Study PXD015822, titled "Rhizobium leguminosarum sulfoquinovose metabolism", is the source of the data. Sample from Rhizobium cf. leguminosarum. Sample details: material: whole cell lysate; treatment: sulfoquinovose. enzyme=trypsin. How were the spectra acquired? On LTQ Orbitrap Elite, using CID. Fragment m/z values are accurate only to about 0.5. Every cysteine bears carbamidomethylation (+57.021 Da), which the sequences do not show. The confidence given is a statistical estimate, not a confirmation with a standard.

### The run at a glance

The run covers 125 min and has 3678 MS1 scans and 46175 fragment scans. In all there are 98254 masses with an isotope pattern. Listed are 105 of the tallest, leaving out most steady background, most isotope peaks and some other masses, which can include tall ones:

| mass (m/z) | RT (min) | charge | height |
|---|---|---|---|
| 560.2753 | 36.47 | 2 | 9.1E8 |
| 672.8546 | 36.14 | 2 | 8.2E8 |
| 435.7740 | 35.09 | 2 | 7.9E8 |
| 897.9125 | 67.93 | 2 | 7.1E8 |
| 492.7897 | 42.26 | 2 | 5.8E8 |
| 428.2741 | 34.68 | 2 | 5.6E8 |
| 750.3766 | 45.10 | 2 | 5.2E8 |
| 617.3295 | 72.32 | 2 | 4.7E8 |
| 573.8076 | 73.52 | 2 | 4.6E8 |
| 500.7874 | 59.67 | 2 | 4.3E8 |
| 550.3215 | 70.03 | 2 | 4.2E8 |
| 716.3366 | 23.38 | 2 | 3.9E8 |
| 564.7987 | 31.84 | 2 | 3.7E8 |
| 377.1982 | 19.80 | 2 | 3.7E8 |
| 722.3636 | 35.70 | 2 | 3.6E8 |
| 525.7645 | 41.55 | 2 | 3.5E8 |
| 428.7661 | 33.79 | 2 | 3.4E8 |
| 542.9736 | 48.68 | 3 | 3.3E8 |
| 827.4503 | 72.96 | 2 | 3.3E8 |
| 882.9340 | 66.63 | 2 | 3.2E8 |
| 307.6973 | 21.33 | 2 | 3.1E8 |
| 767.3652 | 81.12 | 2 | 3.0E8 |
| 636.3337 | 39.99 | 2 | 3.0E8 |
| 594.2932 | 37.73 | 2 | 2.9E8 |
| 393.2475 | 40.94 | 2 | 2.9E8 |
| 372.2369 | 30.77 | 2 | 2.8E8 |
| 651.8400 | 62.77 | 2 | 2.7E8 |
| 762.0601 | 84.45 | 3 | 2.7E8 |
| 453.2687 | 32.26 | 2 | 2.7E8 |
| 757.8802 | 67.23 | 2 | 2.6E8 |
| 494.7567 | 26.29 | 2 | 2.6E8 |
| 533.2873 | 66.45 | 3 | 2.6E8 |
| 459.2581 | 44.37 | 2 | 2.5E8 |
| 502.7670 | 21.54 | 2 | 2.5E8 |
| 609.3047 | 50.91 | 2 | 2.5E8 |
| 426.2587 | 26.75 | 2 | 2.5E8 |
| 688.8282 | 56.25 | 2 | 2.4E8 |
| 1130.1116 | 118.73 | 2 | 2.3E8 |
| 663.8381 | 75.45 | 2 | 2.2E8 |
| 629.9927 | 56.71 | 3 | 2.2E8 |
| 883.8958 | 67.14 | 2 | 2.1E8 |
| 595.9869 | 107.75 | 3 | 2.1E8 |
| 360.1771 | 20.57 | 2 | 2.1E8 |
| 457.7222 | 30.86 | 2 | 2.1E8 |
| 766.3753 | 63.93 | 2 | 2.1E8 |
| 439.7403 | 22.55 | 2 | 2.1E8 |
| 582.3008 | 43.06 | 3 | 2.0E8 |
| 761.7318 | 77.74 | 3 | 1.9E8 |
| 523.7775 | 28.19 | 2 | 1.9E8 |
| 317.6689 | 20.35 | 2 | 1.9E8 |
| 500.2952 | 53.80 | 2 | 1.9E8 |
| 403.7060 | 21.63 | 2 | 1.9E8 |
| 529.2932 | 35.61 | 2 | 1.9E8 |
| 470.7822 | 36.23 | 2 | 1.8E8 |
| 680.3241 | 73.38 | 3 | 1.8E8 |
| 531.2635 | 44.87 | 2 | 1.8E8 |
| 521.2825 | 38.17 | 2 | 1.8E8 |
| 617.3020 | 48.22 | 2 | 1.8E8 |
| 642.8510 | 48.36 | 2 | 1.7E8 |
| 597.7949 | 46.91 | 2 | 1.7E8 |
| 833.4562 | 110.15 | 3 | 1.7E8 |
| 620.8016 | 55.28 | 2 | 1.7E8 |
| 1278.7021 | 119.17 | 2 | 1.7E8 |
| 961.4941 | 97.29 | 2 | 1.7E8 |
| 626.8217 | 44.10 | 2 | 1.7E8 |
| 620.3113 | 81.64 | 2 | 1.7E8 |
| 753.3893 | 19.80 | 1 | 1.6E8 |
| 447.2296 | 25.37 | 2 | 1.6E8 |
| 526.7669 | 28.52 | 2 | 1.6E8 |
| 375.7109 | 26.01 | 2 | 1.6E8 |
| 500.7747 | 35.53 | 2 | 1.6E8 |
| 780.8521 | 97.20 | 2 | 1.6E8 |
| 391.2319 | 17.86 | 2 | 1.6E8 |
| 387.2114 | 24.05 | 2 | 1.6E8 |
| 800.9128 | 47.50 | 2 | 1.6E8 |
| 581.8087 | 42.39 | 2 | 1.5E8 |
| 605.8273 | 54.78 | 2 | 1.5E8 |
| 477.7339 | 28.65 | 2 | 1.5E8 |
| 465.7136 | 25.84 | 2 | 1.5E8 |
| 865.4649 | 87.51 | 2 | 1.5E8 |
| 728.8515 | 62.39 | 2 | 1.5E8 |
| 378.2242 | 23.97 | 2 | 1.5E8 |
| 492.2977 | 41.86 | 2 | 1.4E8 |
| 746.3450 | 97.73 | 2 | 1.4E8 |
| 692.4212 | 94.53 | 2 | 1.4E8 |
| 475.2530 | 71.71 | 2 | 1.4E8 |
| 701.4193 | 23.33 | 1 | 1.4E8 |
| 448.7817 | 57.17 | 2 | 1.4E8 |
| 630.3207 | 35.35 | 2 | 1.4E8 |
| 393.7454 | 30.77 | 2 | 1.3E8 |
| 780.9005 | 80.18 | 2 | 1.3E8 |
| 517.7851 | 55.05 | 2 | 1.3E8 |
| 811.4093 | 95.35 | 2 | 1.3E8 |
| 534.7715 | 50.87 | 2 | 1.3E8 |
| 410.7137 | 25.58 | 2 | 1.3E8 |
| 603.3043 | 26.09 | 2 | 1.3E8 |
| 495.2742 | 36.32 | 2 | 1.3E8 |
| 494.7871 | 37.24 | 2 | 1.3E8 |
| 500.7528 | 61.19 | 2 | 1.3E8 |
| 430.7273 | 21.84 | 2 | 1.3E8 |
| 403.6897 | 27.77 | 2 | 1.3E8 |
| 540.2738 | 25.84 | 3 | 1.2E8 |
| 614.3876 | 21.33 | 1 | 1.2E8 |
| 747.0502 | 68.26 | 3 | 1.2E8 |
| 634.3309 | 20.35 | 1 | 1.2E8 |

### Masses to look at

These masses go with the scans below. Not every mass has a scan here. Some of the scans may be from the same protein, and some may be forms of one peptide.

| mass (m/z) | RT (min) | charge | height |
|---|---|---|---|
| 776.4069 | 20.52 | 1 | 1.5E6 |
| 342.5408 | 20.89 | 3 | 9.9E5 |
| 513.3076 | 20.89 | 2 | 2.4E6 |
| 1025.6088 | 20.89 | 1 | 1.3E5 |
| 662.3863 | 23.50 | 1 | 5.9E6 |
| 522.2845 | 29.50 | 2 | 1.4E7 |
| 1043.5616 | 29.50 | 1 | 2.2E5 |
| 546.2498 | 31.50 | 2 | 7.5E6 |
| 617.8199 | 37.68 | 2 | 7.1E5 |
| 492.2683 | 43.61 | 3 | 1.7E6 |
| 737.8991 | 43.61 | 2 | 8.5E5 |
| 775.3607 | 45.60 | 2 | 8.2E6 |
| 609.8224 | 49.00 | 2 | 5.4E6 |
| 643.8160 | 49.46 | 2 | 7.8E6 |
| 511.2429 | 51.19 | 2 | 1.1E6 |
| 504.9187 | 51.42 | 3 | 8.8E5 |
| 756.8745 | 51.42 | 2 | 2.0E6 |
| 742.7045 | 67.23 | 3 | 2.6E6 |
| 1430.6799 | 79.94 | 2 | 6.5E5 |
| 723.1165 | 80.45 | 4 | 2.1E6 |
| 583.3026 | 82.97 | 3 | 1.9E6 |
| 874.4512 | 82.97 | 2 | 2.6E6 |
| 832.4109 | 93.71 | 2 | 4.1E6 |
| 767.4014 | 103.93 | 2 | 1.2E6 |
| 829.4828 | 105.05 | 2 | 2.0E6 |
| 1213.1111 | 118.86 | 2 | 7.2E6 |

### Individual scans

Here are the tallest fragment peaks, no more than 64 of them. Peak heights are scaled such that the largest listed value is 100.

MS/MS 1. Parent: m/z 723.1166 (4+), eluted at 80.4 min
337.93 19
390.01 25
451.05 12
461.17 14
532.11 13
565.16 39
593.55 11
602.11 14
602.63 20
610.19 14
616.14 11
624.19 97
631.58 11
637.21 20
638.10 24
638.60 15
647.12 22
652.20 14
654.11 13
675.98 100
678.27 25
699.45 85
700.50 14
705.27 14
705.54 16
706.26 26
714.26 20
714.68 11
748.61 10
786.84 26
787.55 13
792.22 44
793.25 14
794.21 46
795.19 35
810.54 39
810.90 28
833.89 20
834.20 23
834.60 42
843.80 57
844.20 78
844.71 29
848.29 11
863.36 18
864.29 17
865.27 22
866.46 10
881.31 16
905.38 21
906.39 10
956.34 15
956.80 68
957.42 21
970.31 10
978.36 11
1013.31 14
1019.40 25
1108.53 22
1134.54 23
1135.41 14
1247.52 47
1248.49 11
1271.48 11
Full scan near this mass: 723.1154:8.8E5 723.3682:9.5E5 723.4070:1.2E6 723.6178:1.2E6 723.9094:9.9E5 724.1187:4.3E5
Fragment annotation:
390.01	y3
461.17	y4
532.11	y5
647.12	y6
794.21	y7
865.27	y8
844.20	b17++
956.80	b19++
638.10	b19+++
1013.31	b20++
675.98	b20+++
699.45	b21+++
848.29	y8-NH3
786.84	b23+++ or b16++
810.54	y15++ or b24+++
978.36	y9 or y19++
866.46	y8 isotope
Peptide candidates:
1. LHLDSGVVLHAAGEATDPQLAFDAASQR [confident, 99%]

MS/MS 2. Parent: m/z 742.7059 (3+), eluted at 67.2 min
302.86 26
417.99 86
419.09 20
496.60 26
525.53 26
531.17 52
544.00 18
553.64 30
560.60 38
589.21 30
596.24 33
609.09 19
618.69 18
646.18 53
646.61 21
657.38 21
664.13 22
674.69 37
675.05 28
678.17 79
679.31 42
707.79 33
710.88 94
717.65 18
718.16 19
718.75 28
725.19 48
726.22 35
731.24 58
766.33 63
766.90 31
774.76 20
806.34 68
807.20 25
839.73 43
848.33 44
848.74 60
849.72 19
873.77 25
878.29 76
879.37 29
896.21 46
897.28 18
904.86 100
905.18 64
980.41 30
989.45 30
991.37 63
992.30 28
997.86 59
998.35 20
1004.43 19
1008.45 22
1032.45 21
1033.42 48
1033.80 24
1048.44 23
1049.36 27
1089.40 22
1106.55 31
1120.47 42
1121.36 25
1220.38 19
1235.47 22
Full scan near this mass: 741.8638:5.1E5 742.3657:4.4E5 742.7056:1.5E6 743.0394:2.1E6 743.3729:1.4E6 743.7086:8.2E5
Fragment annotation:
991.37	y8
1106.55	y9
589.21	y10++
646.18	y12++
1049.36	b10
525.53	b10++
1120.47	b11
560.60	b11++
1235.47	b12
496.60	y8++ or b9++
618.69	b12++ or b17+++
992.30	y8 isotope
1121.36	b11 isotope
Peptide candidates:
1. VVAKSM[Oxidation]RM[Oxidation]GGADNIYIDPTR [possible, 45%]

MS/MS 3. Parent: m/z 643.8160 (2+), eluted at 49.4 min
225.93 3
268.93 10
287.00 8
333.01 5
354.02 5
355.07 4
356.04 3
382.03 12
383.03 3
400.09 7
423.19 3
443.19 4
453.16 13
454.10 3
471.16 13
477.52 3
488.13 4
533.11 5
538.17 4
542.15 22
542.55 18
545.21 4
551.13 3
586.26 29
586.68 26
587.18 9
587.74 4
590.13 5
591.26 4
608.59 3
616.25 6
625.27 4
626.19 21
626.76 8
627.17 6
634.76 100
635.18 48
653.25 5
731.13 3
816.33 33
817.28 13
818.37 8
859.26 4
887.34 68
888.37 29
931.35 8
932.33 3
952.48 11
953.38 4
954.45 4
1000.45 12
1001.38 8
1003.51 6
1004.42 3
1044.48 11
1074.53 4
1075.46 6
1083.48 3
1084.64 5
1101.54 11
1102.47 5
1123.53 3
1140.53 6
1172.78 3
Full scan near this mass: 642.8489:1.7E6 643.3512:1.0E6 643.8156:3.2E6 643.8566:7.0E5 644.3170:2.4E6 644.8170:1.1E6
Fragment annotation:
423.19	y3
538.17	y4
653.25	y5
816.33	y6
887.34	y7
1000.45	y8
1101.54	y9
287.00	b3
400.09	b4
471.16	b5
1140.53	b10
1083.48	y9-H2O
382.03	b4-H2O
453.16	b5-H2O
616.25	b6-H2O
1123.53	b10-NH3
443.19	a5
634.76	precursor-H2O++
383.03	b4-H2O isotope
817.28	y6 isotope
888.37	y7 isotope
1001.38	y8 isotope
1102.47	y9 isotope
Peptide candidates:
1. ANTIAYDDYIK [confident, 99%]

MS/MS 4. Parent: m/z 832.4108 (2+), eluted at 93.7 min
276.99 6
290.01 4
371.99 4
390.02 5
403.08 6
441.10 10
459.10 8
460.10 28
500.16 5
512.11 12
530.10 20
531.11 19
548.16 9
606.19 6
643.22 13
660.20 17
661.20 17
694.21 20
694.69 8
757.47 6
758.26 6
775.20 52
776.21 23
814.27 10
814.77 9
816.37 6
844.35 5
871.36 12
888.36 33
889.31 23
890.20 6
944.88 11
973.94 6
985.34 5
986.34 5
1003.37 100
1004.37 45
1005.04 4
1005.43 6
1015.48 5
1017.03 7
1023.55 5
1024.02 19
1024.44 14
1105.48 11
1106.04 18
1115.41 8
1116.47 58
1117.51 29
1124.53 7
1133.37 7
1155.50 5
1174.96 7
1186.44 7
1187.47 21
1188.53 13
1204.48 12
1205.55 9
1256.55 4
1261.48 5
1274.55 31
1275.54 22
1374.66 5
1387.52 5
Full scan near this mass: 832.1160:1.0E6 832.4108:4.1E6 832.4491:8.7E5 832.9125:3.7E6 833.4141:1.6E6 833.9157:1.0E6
Fragment annotation:
290.01	y2
403.08	y3
460.10	y4
660.20	y6
775.20	y7
888.36	y8
1003.37	y9
1116.47	y10
1187.47	y11
1274.55	y12
1387.52	y13
694.21	y13++
276.99	b2
390.02	b3
548.16	b5
661.20	b6
1133.37	b10
1204.48	b11
1261.48	b12
1374.66	b13
985.34	y9-H2O
1256.55	y12-H2O
371.99	b3-H2O
459.10	b4-H2O
530.10	b5-H2O
871.36	b8-H2O
1115.41	b10-H2O
1186.44	b11-H2O
643.22	b6-H2O or y6-NH3
1117.51	y10 isotope
1188.53	y11 isotope
1205.55	b11 isotope
1275.54	y12 isotope
Peptide candidates:
1. EFLSALDLDEAGLDR [confident, 99%]

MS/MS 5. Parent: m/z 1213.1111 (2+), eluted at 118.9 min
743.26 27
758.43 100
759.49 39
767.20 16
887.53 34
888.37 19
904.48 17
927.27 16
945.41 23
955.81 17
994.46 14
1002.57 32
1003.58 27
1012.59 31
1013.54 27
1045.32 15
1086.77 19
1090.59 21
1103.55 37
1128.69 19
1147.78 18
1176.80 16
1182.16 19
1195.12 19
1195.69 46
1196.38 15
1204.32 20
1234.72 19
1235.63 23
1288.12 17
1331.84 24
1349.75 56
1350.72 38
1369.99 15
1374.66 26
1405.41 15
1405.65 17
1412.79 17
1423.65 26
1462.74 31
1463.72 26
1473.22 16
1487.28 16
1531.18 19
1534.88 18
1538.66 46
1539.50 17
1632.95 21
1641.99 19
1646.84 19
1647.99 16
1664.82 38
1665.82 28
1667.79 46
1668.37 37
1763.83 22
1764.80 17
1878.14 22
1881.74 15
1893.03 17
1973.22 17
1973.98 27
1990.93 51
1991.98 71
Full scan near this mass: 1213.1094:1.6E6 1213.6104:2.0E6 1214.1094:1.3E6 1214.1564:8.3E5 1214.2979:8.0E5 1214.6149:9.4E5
Fragment annotation:
758.43	y6
887.53	y7
1002.57	y8
1103.55	y9
1234.72	y10
1349.75	y11
1462.74	y12
1664.82	y14
1763.83	y15
1423.65	b14
1538.66	b15
1667.79	b16
1764.80	b17
1990.93	b19
1646.84	y14-H2O
743.26	b8-H2O
945.41	b10-H2O
1405.65	b14-H2O
1204.32	precursor-H2O++
759.49	y6 isotope
888.37	y7 isotope
1350.72	y11 isotope
1463.72	y12 isotope
1539.50	b15 isotope
1647.99	y14-H2O isotope
1665.82	y14 isotope
1991.98	b19 isotope
Peptide candidates:
1. TMSVATAVMALDMTDEPLLLFR [confident, 99%]

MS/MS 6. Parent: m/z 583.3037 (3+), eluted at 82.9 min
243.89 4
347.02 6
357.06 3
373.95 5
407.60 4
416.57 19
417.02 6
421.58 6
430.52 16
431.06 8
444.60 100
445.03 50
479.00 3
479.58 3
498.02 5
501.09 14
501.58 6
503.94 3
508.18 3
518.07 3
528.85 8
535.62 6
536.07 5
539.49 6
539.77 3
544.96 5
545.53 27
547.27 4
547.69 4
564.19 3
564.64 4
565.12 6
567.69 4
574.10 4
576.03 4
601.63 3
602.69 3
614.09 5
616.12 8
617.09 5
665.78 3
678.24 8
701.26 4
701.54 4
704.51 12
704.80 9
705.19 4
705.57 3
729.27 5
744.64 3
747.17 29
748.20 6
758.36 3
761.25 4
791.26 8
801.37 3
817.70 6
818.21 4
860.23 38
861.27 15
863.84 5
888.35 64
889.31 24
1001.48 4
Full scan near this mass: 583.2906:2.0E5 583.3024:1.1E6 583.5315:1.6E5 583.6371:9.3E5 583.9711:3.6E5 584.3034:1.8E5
Fragment annotation:
347.02	y3
547.27	y5
678.24	y6
791.26	y7
888.35	y8
444.60	y8++
1001.48	y9
501.09	y9++
243.89	b2
616.12	b6
747.17	b7
860.23	b8
430.52	b8++
535.62	b10++
665.78	b12++
701.26	b13++
801.37	b15++
748.20	b7 isotope
861.27	b8 isotope
889.31	y8 isotope
Peptide candidates:
1. DKDSVAMLPIMEASLK [confident, 99%]

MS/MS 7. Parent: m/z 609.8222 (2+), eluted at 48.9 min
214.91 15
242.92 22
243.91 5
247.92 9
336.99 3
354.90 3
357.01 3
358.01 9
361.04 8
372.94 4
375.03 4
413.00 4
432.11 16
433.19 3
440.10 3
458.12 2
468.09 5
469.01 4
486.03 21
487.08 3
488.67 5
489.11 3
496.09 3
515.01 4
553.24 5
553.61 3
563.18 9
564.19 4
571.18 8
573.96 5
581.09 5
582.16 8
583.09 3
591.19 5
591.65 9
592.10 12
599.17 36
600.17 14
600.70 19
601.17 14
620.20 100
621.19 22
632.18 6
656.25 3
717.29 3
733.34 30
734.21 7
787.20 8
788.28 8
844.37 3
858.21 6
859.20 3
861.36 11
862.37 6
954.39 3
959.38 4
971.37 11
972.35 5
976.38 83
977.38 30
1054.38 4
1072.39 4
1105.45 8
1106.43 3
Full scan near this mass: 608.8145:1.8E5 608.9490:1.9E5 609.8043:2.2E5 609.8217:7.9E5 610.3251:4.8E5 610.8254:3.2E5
Fragment annotation:
247.92	y2
361.04	y3
432.11	y4
563.18	y5
620.20	y6
733.34	y7
861.36	y8
976.38	y9
488.67	y9++
1105.45	y10
553.24	y10++
242.92	b2
358.01	b3
486.03	b4
599.17	b5
656.25	b6
787.20	b7
858.21	b8
971.37	b9
1072.39	b10
844.37	y8-NH3
959.38	y9-NH3
468.09	b4-H2O
581.09	b5-H2O
582.16	b5-NH3
954.39	b9-NH3
1054.38	b10-H2O
214.91	a2
458.12	a4
571.18	a5
600.70	precursor-H2O++
433.19	y4 isotope
487.08	b4 isotope
564.19	y5 isotope
583.09	b5-NH3 isotope
600.17	b5 isotope
621.19	y6 isotope
734.21	y7 isotope
859.20	b8 isotope
862.37	y8 isotope
972.35	b9 isotope
977.38	y9 isotope
1106.43	y10 isotope
Peptide candidates:
1. IEDQIGMAITK [confident, 99%]

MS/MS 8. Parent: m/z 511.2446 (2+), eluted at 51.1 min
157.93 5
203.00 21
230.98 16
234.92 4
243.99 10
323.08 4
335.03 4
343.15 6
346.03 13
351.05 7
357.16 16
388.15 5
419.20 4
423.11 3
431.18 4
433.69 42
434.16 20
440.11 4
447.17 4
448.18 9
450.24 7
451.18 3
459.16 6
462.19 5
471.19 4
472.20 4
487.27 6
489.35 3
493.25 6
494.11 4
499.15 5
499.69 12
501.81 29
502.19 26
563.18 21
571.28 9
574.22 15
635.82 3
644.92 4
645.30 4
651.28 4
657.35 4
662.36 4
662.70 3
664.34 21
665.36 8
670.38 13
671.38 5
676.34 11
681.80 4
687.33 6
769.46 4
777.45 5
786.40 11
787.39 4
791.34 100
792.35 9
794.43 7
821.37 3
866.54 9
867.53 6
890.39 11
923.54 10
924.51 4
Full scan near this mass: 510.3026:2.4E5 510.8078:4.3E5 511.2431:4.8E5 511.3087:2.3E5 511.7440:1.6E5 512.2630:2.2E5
Fragment annotation:
335.03	y2
448.18	y3
563.18	y4
676.34	y5
791.34	y6
890.39	y7
230.98	b2
346.03	b3
459.16	b4
574.22	b5
687.33	b6
203.00	a2
502.19	precursor-H2O++
792.35	y6 isotope
Peptide candidates:
1. MVDLDLCR [confident, 99%]

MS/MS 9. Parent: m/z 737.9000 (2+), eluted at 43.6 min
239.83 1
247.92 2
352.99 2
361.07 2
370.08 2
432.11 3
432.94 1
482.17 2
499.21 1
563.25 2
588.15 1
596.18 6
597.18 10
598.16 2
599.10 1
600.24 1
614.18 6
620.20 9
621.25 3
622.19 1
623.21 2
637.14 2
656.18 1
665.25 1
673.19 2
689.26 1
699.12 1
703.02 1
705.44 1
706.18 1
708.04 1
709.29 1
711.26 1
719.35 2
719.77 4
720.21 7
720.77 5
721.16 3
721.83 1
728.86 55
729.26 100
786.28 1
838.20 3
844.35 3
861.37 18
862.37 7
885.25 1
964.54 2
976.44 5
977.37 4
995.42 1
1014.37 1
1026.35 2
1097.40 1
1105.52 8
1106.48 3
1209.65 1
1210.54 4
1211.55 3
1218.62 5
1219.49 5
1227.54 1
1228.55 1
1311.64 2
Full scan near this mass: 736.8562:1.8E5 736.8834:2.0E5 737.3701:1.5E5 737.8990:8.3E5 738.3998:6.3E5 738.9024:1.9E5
Against scan 7, the neutral mass is about 256.16 Da heavier. The peaks in common include scan 7's y2, y4, y6, y8, y9 and y10. Moved by the same mass: scan 7's b3 to 614.18 (b5 here).
Fragment annotation:
247.92	y2
432.11	y4
620.20	y6
861.37	y8
976.44	y9
1105.52	y10
1218.62	y11
614.18	b5
844.35	y8-NH3
596.18	b5-H2O
597.18	b5-NH3
838.20	b7-NH3
1210.54	b11-NH3
1311.64	b12-NH3
729.26	precursor-H2O++
598.16	b5-NH3 isotope
621.25	y6 isotope
862.37	y8 isotope
977.37	y9 isotope
1106.48	y10 isotope
1211.55	b11-NH3 isotope
1219.49	y11 isotope
Peptide candidates:
1. QKIEDQIGMAITK [confident, 99%]

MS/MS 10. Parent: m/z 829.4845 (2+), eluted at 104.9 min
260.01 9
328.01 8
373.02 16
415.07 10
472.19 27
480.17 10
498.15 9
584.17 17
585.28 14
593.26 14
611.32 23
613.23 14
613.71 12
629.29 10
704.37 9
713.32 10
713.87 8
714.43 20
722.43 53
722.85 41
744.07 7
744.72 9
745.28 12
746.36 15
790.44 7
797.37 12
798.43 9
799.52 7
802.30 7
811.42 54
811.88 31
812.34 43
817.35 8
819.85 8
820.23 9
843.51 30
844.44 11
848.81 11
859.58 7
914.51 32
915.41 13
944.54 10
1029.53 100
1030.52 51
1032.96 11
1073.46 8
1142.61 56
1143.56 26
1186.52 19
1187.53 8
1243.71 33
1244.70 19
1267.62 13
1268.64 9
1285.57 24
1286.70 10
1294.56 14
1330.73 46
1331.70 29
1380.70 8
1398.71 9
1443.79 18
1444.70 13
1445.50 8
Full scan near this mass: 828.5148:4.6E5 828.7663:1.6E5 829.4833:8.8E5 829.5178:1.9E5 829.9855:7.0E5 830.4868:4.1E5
Fragment annotation:
260.01	y2
472.19	y4
714.43	y6
843.51	y7
914.51	y8
1029.53	y9
1142.61	y10
1243.71	y11
1330.73	y12
1443.79	y13
722.43	y13++
328.01	b3
415.07	b4
629.29	b6
944.54	b9
1073.46	b10
1186.52	b11
1285.57	b12
1398.71	b13
498.15	b5-H2O
611.32	b6-H2O
797.37	b8-H2O
1267.62	b12-H2O
1380.70	b13-H2O
844.44	y7 isotope
915.41	y8 isotope
1030.52	y9 isotope
1143.56	y10 isotope
1187.53	b11 isotope
1244.70	y11 isotope
1268.64	b12-H2O isotope
1286.70	b12 isotope
1331.70	y12 isotope
1444.70	y13 isotope
Peptide candidates:
1. TLLSTLDAEEIVILK [confident, 99%]

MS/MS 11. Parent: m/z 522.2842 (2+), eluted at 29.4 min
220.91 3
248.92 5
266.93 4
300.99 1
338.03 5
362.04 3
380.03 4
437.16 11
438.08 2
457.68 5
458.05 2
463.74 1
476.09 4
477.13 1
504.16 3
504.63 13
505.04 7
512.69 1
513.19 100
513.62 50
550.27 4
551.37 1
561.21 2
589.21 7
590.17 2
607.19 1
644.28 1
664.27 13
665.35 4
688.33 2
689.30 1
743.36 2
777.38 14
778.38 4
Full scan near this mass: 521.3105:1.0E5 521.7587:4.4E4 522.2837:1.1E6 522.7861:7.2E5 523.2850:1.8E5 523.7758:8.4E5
Fragment annotation:
338.03	y2
437.16	y3
550.27	y4
664.27	y5
777.38	y6
457.68	y7++
266.93	b2
380.03	b3
607.19	b5
248.92	b2-H2O
362.04	b3-H2O
476.09	b4-H2O
589.21	b5-H2O
688.33	b6-H2O
513.19	precursor-H2O++
438.08	y3 isotope
551.37	y4 isotope
665.35	y5 isotope
778.38	y6 isotope
Peptide candidates:
1. EHLNIVYR [confident, 99%]

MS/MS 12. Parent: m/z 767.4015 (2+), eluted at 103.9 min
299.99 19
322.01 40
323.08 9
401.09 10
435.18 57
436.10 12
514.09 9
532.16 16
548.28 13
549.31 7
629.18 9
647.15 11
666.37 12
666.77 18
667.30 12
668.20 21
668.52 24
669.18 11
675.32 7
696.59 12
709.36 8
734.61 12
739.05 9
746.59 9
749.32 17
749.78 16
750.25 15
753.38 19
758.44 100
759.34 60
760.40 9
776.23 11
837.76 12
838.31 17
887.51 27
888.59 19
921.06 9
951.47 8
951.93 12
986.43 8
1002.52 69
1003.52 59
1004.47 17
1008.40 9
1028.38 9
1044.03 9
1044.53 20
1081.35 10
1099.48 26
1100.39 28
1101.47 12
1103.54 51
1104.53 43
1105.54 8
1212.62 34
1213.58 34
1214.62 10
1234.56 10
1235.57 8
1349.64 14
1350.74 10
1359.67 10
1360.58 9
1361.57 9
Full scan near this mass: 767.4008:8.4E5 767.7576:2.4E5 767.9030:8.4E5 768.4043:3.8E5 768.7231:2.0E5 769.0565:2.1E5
Against scan 5, this peptide measures about 891.42 Da lighter. Recurring here: scan 5's y7, y8, y9, y10 and y11. Moved by the same mass: that scan's b14 to 532.16 (b5 here), b15 to 647.15 (b6 here), b16 to 776.23 (b7 here), b19 to 1099.48 (b10 here).
Fragment annotation:
322.01	y2
435.18	y3
548.28	y4
887.51	y7
1002.52	y8
1103.54	y9
1234.56	y10
1349.64	y11
675.32	y11++
299.99	b3
532.16	b5
647.15	b6
776.23	b7
986.43	b9
1099.48	b10
1212.62	b11
1359.67	b12
514.09	b5-H2O
629.18	b6-H2O
436.10	y3 isotope
888.59	y7 isotope
1104.53	y9 isotope
1235.57	y10 isotope
1350.74	y11 isotope
1360.58	b12 isotope
Peptide candidates:
1. ALDMTDEPLLLFR [confident, 99%]

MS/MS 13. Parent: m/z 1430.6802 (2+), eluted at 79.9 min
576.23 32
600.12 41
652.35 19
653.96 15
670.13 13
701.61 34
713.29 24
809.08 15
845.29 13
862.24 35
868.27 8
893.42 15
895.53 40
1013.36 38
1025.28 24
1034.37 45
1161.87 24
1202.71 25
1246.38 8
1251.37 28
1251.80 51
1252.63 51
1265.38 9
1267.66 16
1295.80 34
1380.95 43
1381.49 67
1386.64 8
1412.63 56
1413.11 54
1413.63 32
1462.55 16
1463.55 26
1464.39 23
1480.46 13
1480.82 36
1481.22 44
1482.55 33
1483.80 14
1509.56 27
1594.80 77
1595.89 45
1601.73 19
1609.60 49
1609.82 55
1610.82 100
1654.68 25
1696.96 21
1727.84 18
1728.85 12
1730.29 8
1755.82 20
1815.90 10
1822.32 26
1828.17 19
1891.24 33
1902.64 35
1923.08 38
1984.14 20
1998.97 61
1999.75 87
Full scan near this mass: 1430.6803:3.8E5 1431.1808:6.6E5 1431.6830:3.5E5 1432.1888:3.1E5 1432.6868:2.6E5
Fragment annotation:
1251.80	y12
1380.95	y13
1594.80	y15
1998.97	y18
862.24	b9
1480.82	b14
1609.82	b15
845.29	b9-NH3
1462.55	b14-H2O
1595.89	y15 isotope
Peptide candidates:
1. TAAAQAANYPFCTIEPNTGEVAVPDPR [possible, 60%]

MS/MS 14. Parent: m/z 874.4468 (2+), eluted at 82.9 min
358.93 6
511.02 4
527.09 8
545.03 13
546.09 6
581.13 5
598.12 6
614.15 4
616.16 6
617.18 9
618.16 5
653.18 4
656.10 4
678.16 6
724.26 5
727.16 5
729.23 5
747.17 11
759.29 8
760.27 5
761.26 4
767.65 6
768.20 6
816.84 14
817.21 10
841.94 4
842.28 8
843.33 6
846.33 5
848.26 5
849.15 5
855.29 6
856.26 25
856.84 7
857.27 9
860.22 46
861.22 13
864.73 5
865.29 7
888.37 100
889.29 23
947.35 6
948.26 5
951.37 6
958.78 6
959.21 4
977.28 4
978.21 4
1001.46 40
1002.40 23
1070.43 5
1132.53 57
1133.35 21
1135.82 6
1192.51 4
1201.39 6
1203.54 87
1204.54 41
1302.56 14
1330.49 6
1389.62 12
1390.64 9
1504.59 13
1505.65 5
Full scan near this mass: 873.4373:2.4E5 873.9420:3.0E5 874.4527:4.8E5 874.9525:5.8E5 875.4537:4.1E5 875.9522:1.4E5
Same neutral mass as scan 6, at another charge and at about the same time. The peaks in common include scan 6's b6, b7, b8, y6, y8 and y9.
Fragment annotation:
678.16	y6
888.37	y8
1001.46	y9
1132.53	y10
1203.54	y11
1302.56	y12
1389.62	y13
1504.59	y14
816.84	y15++
358.93	b3
545.03	b5
616.16	b6
747.17	b7
860.22	b8
1070.43	b10
1201.39	b11
1330.49	b12
527.09	b5-H2O
598.12	b6-H2O
729.23	b7-H2O
842.28	b8-H2O
865.29	precursor-H2O++
546.09	b5 isotope
861.22	b8 isotope
889.29	y8 isotope
1002.40	y9 isotope
1133.35	y10 isotope
1204.54	y11 isotope
1390.64	y13 isotope
1505.65	y14 isotope
Peptide candidates:
1. DKDSVAMLPIMEASLK [confident, 99%]

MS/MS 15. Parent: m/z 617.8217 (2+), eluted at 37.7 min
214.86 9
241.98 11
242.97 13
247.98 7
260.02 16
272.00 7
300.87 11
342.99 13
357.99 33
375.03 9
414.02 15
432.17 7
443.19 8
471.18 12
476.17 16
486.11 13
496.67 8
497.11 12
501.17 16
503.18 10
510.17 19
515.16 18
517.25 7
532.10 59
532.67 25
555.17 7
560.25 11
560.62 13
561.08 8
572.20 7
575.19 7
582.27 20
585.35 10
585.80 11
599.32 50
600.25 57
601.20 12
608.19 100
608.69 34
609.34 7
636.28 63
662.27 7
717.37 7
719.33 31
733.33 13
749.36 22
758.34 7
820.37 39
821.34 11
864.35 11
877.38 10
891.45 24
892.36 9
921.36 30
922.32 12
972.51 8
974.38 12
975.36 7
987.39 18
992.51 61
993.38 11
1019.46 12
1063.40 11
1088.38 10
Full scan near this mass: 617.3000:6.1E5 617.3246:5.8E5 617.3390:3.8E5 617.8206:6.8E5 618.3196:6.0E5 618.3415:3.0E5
Compared with scan 7, the neutral mass is about 16.00 Da heavier. Recurring here: scan 7's b2, b3, b4, b5, y2 and y4. Shifted by that mass: scan 7's b9 to 987.39, b10 to 1088.38, y6 to 636.28, y7 to 749.36, y8 to 877.38.
Fragment annotation:
247.98	y2
432.17	y4
636.28	y6
749.36	y7
877.38	y8
992.51	y9
496.67	y9++
242.97	b2
357.99	b3
486.11	b4
599.32	b5
987.39	b9
1088.38	b10
974.38	y9-H2O
582.27	b5-NH3
608.69	precursor-H2O++
993.38	y9 isotope
Peptide candidates:
1. IEDQIGM[Oxidation]AITK [confident, 99%]

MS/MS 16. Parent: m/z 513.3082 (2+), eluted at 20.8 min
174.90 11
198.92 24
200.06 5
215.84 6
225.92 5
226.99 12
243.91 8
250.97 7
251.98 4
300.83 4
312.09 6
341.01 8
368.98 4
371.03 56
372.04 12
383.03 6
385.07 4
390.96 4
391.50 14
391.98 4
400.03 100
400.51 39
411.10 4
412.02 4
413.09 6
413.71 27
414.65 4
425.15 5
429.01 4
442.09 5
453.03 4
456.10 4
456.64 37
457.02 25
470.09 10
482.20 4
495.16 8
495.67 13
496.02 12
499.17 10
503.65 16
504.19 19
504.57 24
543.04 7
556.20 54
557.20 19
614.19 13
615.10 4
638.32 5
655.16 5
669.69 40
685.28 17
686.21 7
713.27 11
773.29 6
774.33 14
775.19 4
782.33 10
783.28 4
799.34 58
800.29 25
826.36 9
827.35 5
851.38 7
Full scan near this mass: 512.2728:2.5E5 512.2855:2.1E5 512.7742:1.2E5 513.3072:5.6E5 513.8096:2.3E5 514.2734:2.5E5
Fragment annotation:
174.90	y1
371.03	y3
499.17	y4
556.20	y5
685.28	y6
799.34	y7
400.03	y7++
456.64	y8++
226.99	b2
341.01	b3
470.09	b4
655.16	b6
851.38	b8
482.20	y4-NH3
453.03	b4-NH3
198.92	a2
442.09	a4
504.19	precursor-H2O++
372.04	y3 isotope
557.20	y5 isotope
686.21	y6 isotope
800.29	y7 isotope
Peptide candidates:
1. LLNEGKPVR [confident, 99%]

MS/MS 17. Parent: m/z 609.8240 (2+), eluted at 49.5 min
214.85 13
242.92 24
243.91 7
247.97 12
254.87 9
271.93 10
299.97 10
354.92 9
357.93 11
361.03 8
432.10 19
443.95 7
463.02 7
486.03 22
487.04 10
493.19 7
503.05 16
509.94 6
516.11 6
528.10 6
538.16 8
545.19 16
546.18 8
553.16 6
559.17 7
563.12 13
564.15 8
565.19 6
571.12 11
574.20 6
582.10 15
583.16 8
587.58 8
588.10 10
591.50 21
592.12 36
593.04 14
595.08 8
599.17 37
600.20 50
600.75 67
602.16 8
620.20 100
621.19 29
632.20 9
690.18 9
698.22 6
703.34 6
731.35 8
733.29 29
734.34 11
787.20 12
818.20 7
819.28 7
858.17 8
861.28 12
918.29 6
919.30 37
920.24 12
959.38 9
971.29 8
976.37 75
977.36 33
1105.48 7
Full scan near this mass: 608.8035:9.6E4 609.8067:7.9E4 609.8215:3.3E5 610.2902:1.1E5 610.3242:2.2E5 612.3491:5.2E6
Same precursor as scan 7. The peaks in common include scan 7's y4, y5, y6, y7, y8, y9, y10 and y10++.
Fragment annotation:
247.97	y2
361.03	y3
432.10	y4
563.12	y5
620.20	y6
733.29	y7
861.28	y8
976.37	y9
1105.48	y10
553.16	y10++
242.92	b2
357.93	b3
486.03	b4
599.17	b5
787.20	b7
858.17	b8
971.29	b9
602.16	y6-H2O
959.38	y9-NH3
582.10	b5-NH3
214.85	a2
571.12	a5
600.75	precursor-H2O++
583.16	b5-NH3 isotope
621.19	y6 isotope
734.34	y7 isotope
977.36	y9 isotope
Peptide candidates:
1. IEDQIGMAITK [confident, 99%]

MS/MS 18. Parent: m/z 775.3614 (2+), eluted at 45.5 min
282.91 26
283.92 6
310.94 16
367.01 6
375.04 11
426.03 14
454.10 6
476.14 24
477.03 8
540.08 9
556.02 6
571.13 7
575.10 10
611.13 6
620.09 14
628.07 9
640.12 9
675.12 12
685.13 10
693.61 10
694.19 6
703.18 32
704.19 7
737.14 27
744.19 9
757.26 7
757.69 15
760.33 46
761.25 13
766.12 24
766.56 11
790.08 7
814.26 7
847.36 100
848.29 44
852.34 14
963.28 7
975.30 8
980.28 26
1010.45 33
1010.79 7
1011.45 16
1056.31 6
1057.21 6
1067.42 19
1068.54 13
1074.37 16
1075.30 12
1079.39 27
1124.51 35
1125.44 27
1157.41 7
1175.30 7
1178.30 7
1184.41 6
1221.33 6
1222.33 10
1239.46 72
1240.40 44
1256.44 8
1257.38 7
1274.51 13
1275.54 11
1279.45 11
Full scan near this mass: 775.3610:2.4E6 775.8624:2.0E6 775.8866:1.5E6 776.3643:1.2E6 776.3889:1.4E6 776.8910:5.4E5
Fragment annotation:
375.04	y3
476.14	y4
760.33	y7
847.36	y8
1010.45	y9
1067.42	y10
1124.51	y11
1239.46	y12
310.94	b2
426.03	b3
540.08	b5
703.18	b6
790.08	b7
975.30	b9
1074.37	b10
1175.30	b11
1274.51	b12
685.13	b6-H2O
1056.31	b10-H2O
1157.41	b11-H2O
1256.44	b12-H2O
282.91	a2
675.12	a6
766.12	precursor-H2O++
477.03	y4 isotope
704.19	b6 isotope
761.25	y7 isotope
848.29	y8 isotope
1068.54	y10 isotope
1075.30	b10 isotope
1125.44	y11 isotope
1240.40	y12 isotope
1275.54	b12 isotope
Peptide candidates:
1. YFDGGYSGQVTVEK [confident, 99%]

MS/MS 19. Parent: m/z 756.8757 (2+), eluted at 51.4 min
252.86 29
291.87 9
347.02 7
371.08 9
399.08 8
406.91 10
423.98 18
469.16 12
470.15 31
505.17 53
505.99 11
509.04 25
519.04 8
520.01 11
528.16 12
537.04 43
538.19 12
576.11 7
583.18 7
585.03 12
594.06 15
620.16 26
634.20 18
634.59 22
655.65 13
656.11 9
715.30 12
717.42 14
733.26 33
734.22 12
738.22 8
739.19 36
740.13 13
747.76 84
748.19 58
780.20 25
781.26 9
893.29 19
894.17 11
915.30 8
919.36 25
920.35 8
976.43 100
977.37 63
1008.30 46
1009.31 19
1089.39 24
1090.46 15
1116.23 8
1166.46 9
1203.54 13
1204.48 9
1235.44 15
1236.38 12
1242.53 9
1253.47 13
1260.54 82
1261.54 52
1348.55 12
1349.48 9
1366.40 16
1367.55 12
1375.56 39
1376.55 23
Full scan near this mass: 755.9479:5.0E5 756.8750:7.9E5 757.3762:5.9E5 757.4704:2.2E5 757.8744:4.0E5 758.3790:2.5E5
Fragment annotation:
347.02	y3
505.17	y5
620.16	y6
733.26	y7
919.36	y8
976.43	y9
1089.39	y10
1203.54	y11
1260.54	y12
1375.56	y13
252.86	b2
423.98	b4
537.04	b5
594.06	b6
780.20	b7
893.29	b8
1008.30	b9
1166.46	b11
1253.47	b12
1366.40	b13
715.30	y7-H2O
1242.53	y12-H2O
406.91	b4-NH3
519.04	b5-H2O
520.01	b5-NH3
576.11	b6-H2O
1235.44	b12-H2O
1348.55	b13-H2O
509.04	a5
747.76	precursor-H2O++
505.99	y5 isotope
538.19	b5 isotope
734.22	y7 isotope
781.26	b7 isotope
894.17	b8 isotope
920.35	y8 isotope
977.37	y9 isotope
1009.31	b9 isotope
1090.46	y10 isotope
1204.48	y11 isotope
1261.54	y12 isotope
1367.55	b13 isotope
1376.55	y13 isotope
Peptide candidates:
1. HDGNIGWIDSASIK [confident, 99%]

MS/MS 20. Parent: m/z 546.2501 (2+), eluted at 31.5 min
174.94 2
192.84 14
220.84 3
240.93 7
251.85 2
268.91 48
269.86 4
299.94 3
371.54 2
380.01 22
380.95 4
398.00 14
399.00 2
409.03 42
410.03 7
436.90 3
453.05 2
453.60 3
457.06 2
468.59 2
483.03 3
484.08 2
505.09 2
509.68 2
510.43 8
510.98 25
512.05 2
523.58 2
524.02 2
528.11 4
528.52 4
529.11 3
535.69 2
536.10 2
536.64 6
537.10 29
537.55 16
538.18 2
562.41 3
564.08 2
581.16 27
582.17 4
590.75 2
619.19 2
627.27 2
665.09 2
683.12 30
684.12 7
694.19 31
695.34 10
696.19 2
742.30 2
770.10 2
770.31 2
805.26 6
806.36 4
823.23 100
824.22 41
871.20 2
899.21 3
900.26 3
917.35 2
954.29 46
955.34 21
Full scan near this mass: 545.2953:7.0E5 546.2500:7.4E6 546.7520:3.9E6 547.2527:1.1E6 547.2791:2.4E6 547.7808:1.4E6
Fragment annotation:
174.94	y1
409.03	y3
524.02	y4
581.16	y5
694.19	y6
823.23	y7
954.29	y8
268.91	b2
398.00	b3
510.98	b4
683.12	b6
770.31	b7
805.26	y7-H2O
380.01	b3-H2O
665.09	b6-H2O
899.21	b8-H2O
240.93	a2
537.10	precursor-H2O++
399.00	b3 isotope
410.03	y3 isotope
512.05	b4 isotope
582.17	y5 isotope
684.12	b6 isotope
695.34	y6 isotope
806.36	y7-H2O isotope
824.22	y7 isotope
955.34	y8 isotope
Peptide candidates:
1. HMEIGDSFR [confident, 99%]

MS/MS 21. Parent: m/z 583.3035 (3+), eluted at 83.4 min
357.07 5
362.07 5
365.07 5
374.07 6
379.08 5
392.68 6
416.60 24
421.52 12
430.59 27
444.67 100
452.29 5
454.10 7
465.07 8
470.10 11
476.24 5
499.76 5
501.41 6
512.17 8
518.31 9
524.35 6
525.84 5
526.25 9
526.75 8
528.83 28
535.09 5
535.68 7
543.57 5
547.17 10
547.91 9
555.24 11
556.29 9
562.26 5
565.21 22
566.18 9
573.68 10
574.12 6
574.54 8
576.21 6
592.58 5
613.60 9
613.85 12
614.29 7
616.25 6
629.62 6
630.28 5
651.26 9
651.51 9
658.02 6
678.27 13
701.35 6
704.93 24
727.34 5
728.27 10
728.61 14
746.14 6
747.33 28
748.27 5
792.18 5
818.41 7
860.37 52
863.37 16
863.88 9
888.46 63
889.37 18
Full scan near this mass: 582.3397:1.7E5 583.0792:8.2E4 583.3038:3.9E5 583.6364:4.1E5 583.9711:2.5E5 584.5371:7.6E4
The same precursor as scan 6. The peaks in common include that scan's b8, b8++, b13++, y5, y6, y8, y8++ and y9++.
Fragment annotation:
547.17	y5
678.27	y6
888.46	y8
444.67	y8++
501.41	y9++
616.25	b6
747.33	b7
860.37	b8
430.59	b8++
701.35	b13++
748.27	b7 isotope
889.37	y8 isotope
Peptide candidates:
1. DKDSVAMLPIMEASLK [probable, 90%]

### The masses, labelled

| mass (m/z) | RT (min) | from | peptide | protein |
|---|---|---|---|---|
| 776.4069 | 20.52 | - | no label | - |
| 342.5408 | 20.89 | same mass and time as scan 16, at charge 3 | LLNEGKPVR | ychF |
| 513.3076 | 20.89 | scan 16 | LLNEGKPVR | ychF |
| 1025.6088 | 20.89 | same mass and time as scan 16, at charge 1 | LLNEGKPVR | ychF |
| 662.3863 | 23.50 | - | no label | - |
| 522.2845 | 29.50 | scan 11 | EHLNIVYR | raiA |
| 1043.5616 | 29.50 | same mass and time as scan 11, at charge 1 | EHLNIVYR | raiA |
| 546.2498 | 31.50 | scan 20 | HMEIGDSFR | raiA |
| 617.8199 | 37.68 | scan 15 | IEDQIGM[Oxidation]AITK | raiA |
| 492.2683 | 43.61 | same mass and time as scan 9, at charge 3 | QKIEDQIGMAITK | raiA |
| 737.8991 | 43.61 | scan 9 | QKIEDQIGMAITK | raiA |
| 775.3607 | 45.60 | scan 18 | YFDGGYSGQVTVEK | raiA |
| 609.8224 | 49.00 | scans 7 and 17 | IEDQIGMAITK | raiA |
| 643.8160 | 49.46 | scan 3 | ANTIAYDDYIK | ychF |
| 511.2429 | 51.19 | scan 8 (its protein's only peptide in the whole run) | MVDLDLCR | Nucleoside hydrolase (A0A154IGN5) (rests on one peptide) |
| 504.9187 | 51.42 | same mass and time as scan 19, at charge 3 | HDGNIGWIDSASIK | raiA |
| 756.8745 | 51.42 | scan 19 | HDGNIGWIDSASIK | raiA |
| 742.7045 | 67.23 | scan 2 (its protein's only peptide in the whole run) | VVAKSM[Oxidation]RM[Oxidation]GGADNIYIDPTR (only a guess) | Glutathione-binding protein GsiB (A0A4Q1U1S6), if the peptide is right (rests on one peptide) |
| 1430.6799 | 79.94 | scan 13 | TAAAQAANYPFCTIEPNTGEVAVPDPR (uncertain) | ychF, if the peptide is right |
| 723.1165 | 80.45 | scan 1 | LHLDSGVVLHAAGEATDPQLAFDAASQR | raiA |
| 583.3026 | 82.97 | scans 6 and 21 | DKDSVAMLPIMEASLK | ychF |
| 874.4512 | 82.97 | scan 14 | DKDSVAMLPIMEASLK | ychF |
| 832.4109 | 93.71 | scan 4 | EFLSALDLDEAGLDR | ychF |
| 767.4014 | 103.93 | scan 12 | ALDMTDEPLLLFR | raiA |
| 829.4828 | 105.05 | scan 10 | TLLSTLDAEEIVILK | ychF |
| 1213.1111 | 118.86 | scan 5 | TMSVATAVMALDMTDEPLLLFR | raiA |

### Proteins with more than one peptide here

- Scans 1, 5, 7, 9, 11, 12, 15, 17, 18, 19 and 20: 9 peptides of Ribosome hibernation promoting factor (raiA, A0A7Y2R2Y4, Rhizobium laguerreae). These scans cover residues 9-44, 55-82, 142-163, 168-175 and 177-190 of its 191 residues.
- Scans 3, 4, 6, 10, 14, 16 and 21: 5 peptides of Ribosome-binding ATPase YchF (ychF, A0A1L3ZFZ9, Rhizobium leguminosarum). These scans cover residues 156-195, 258-272 and 323-333 of its 367 residues. Scan 13 may belong here too.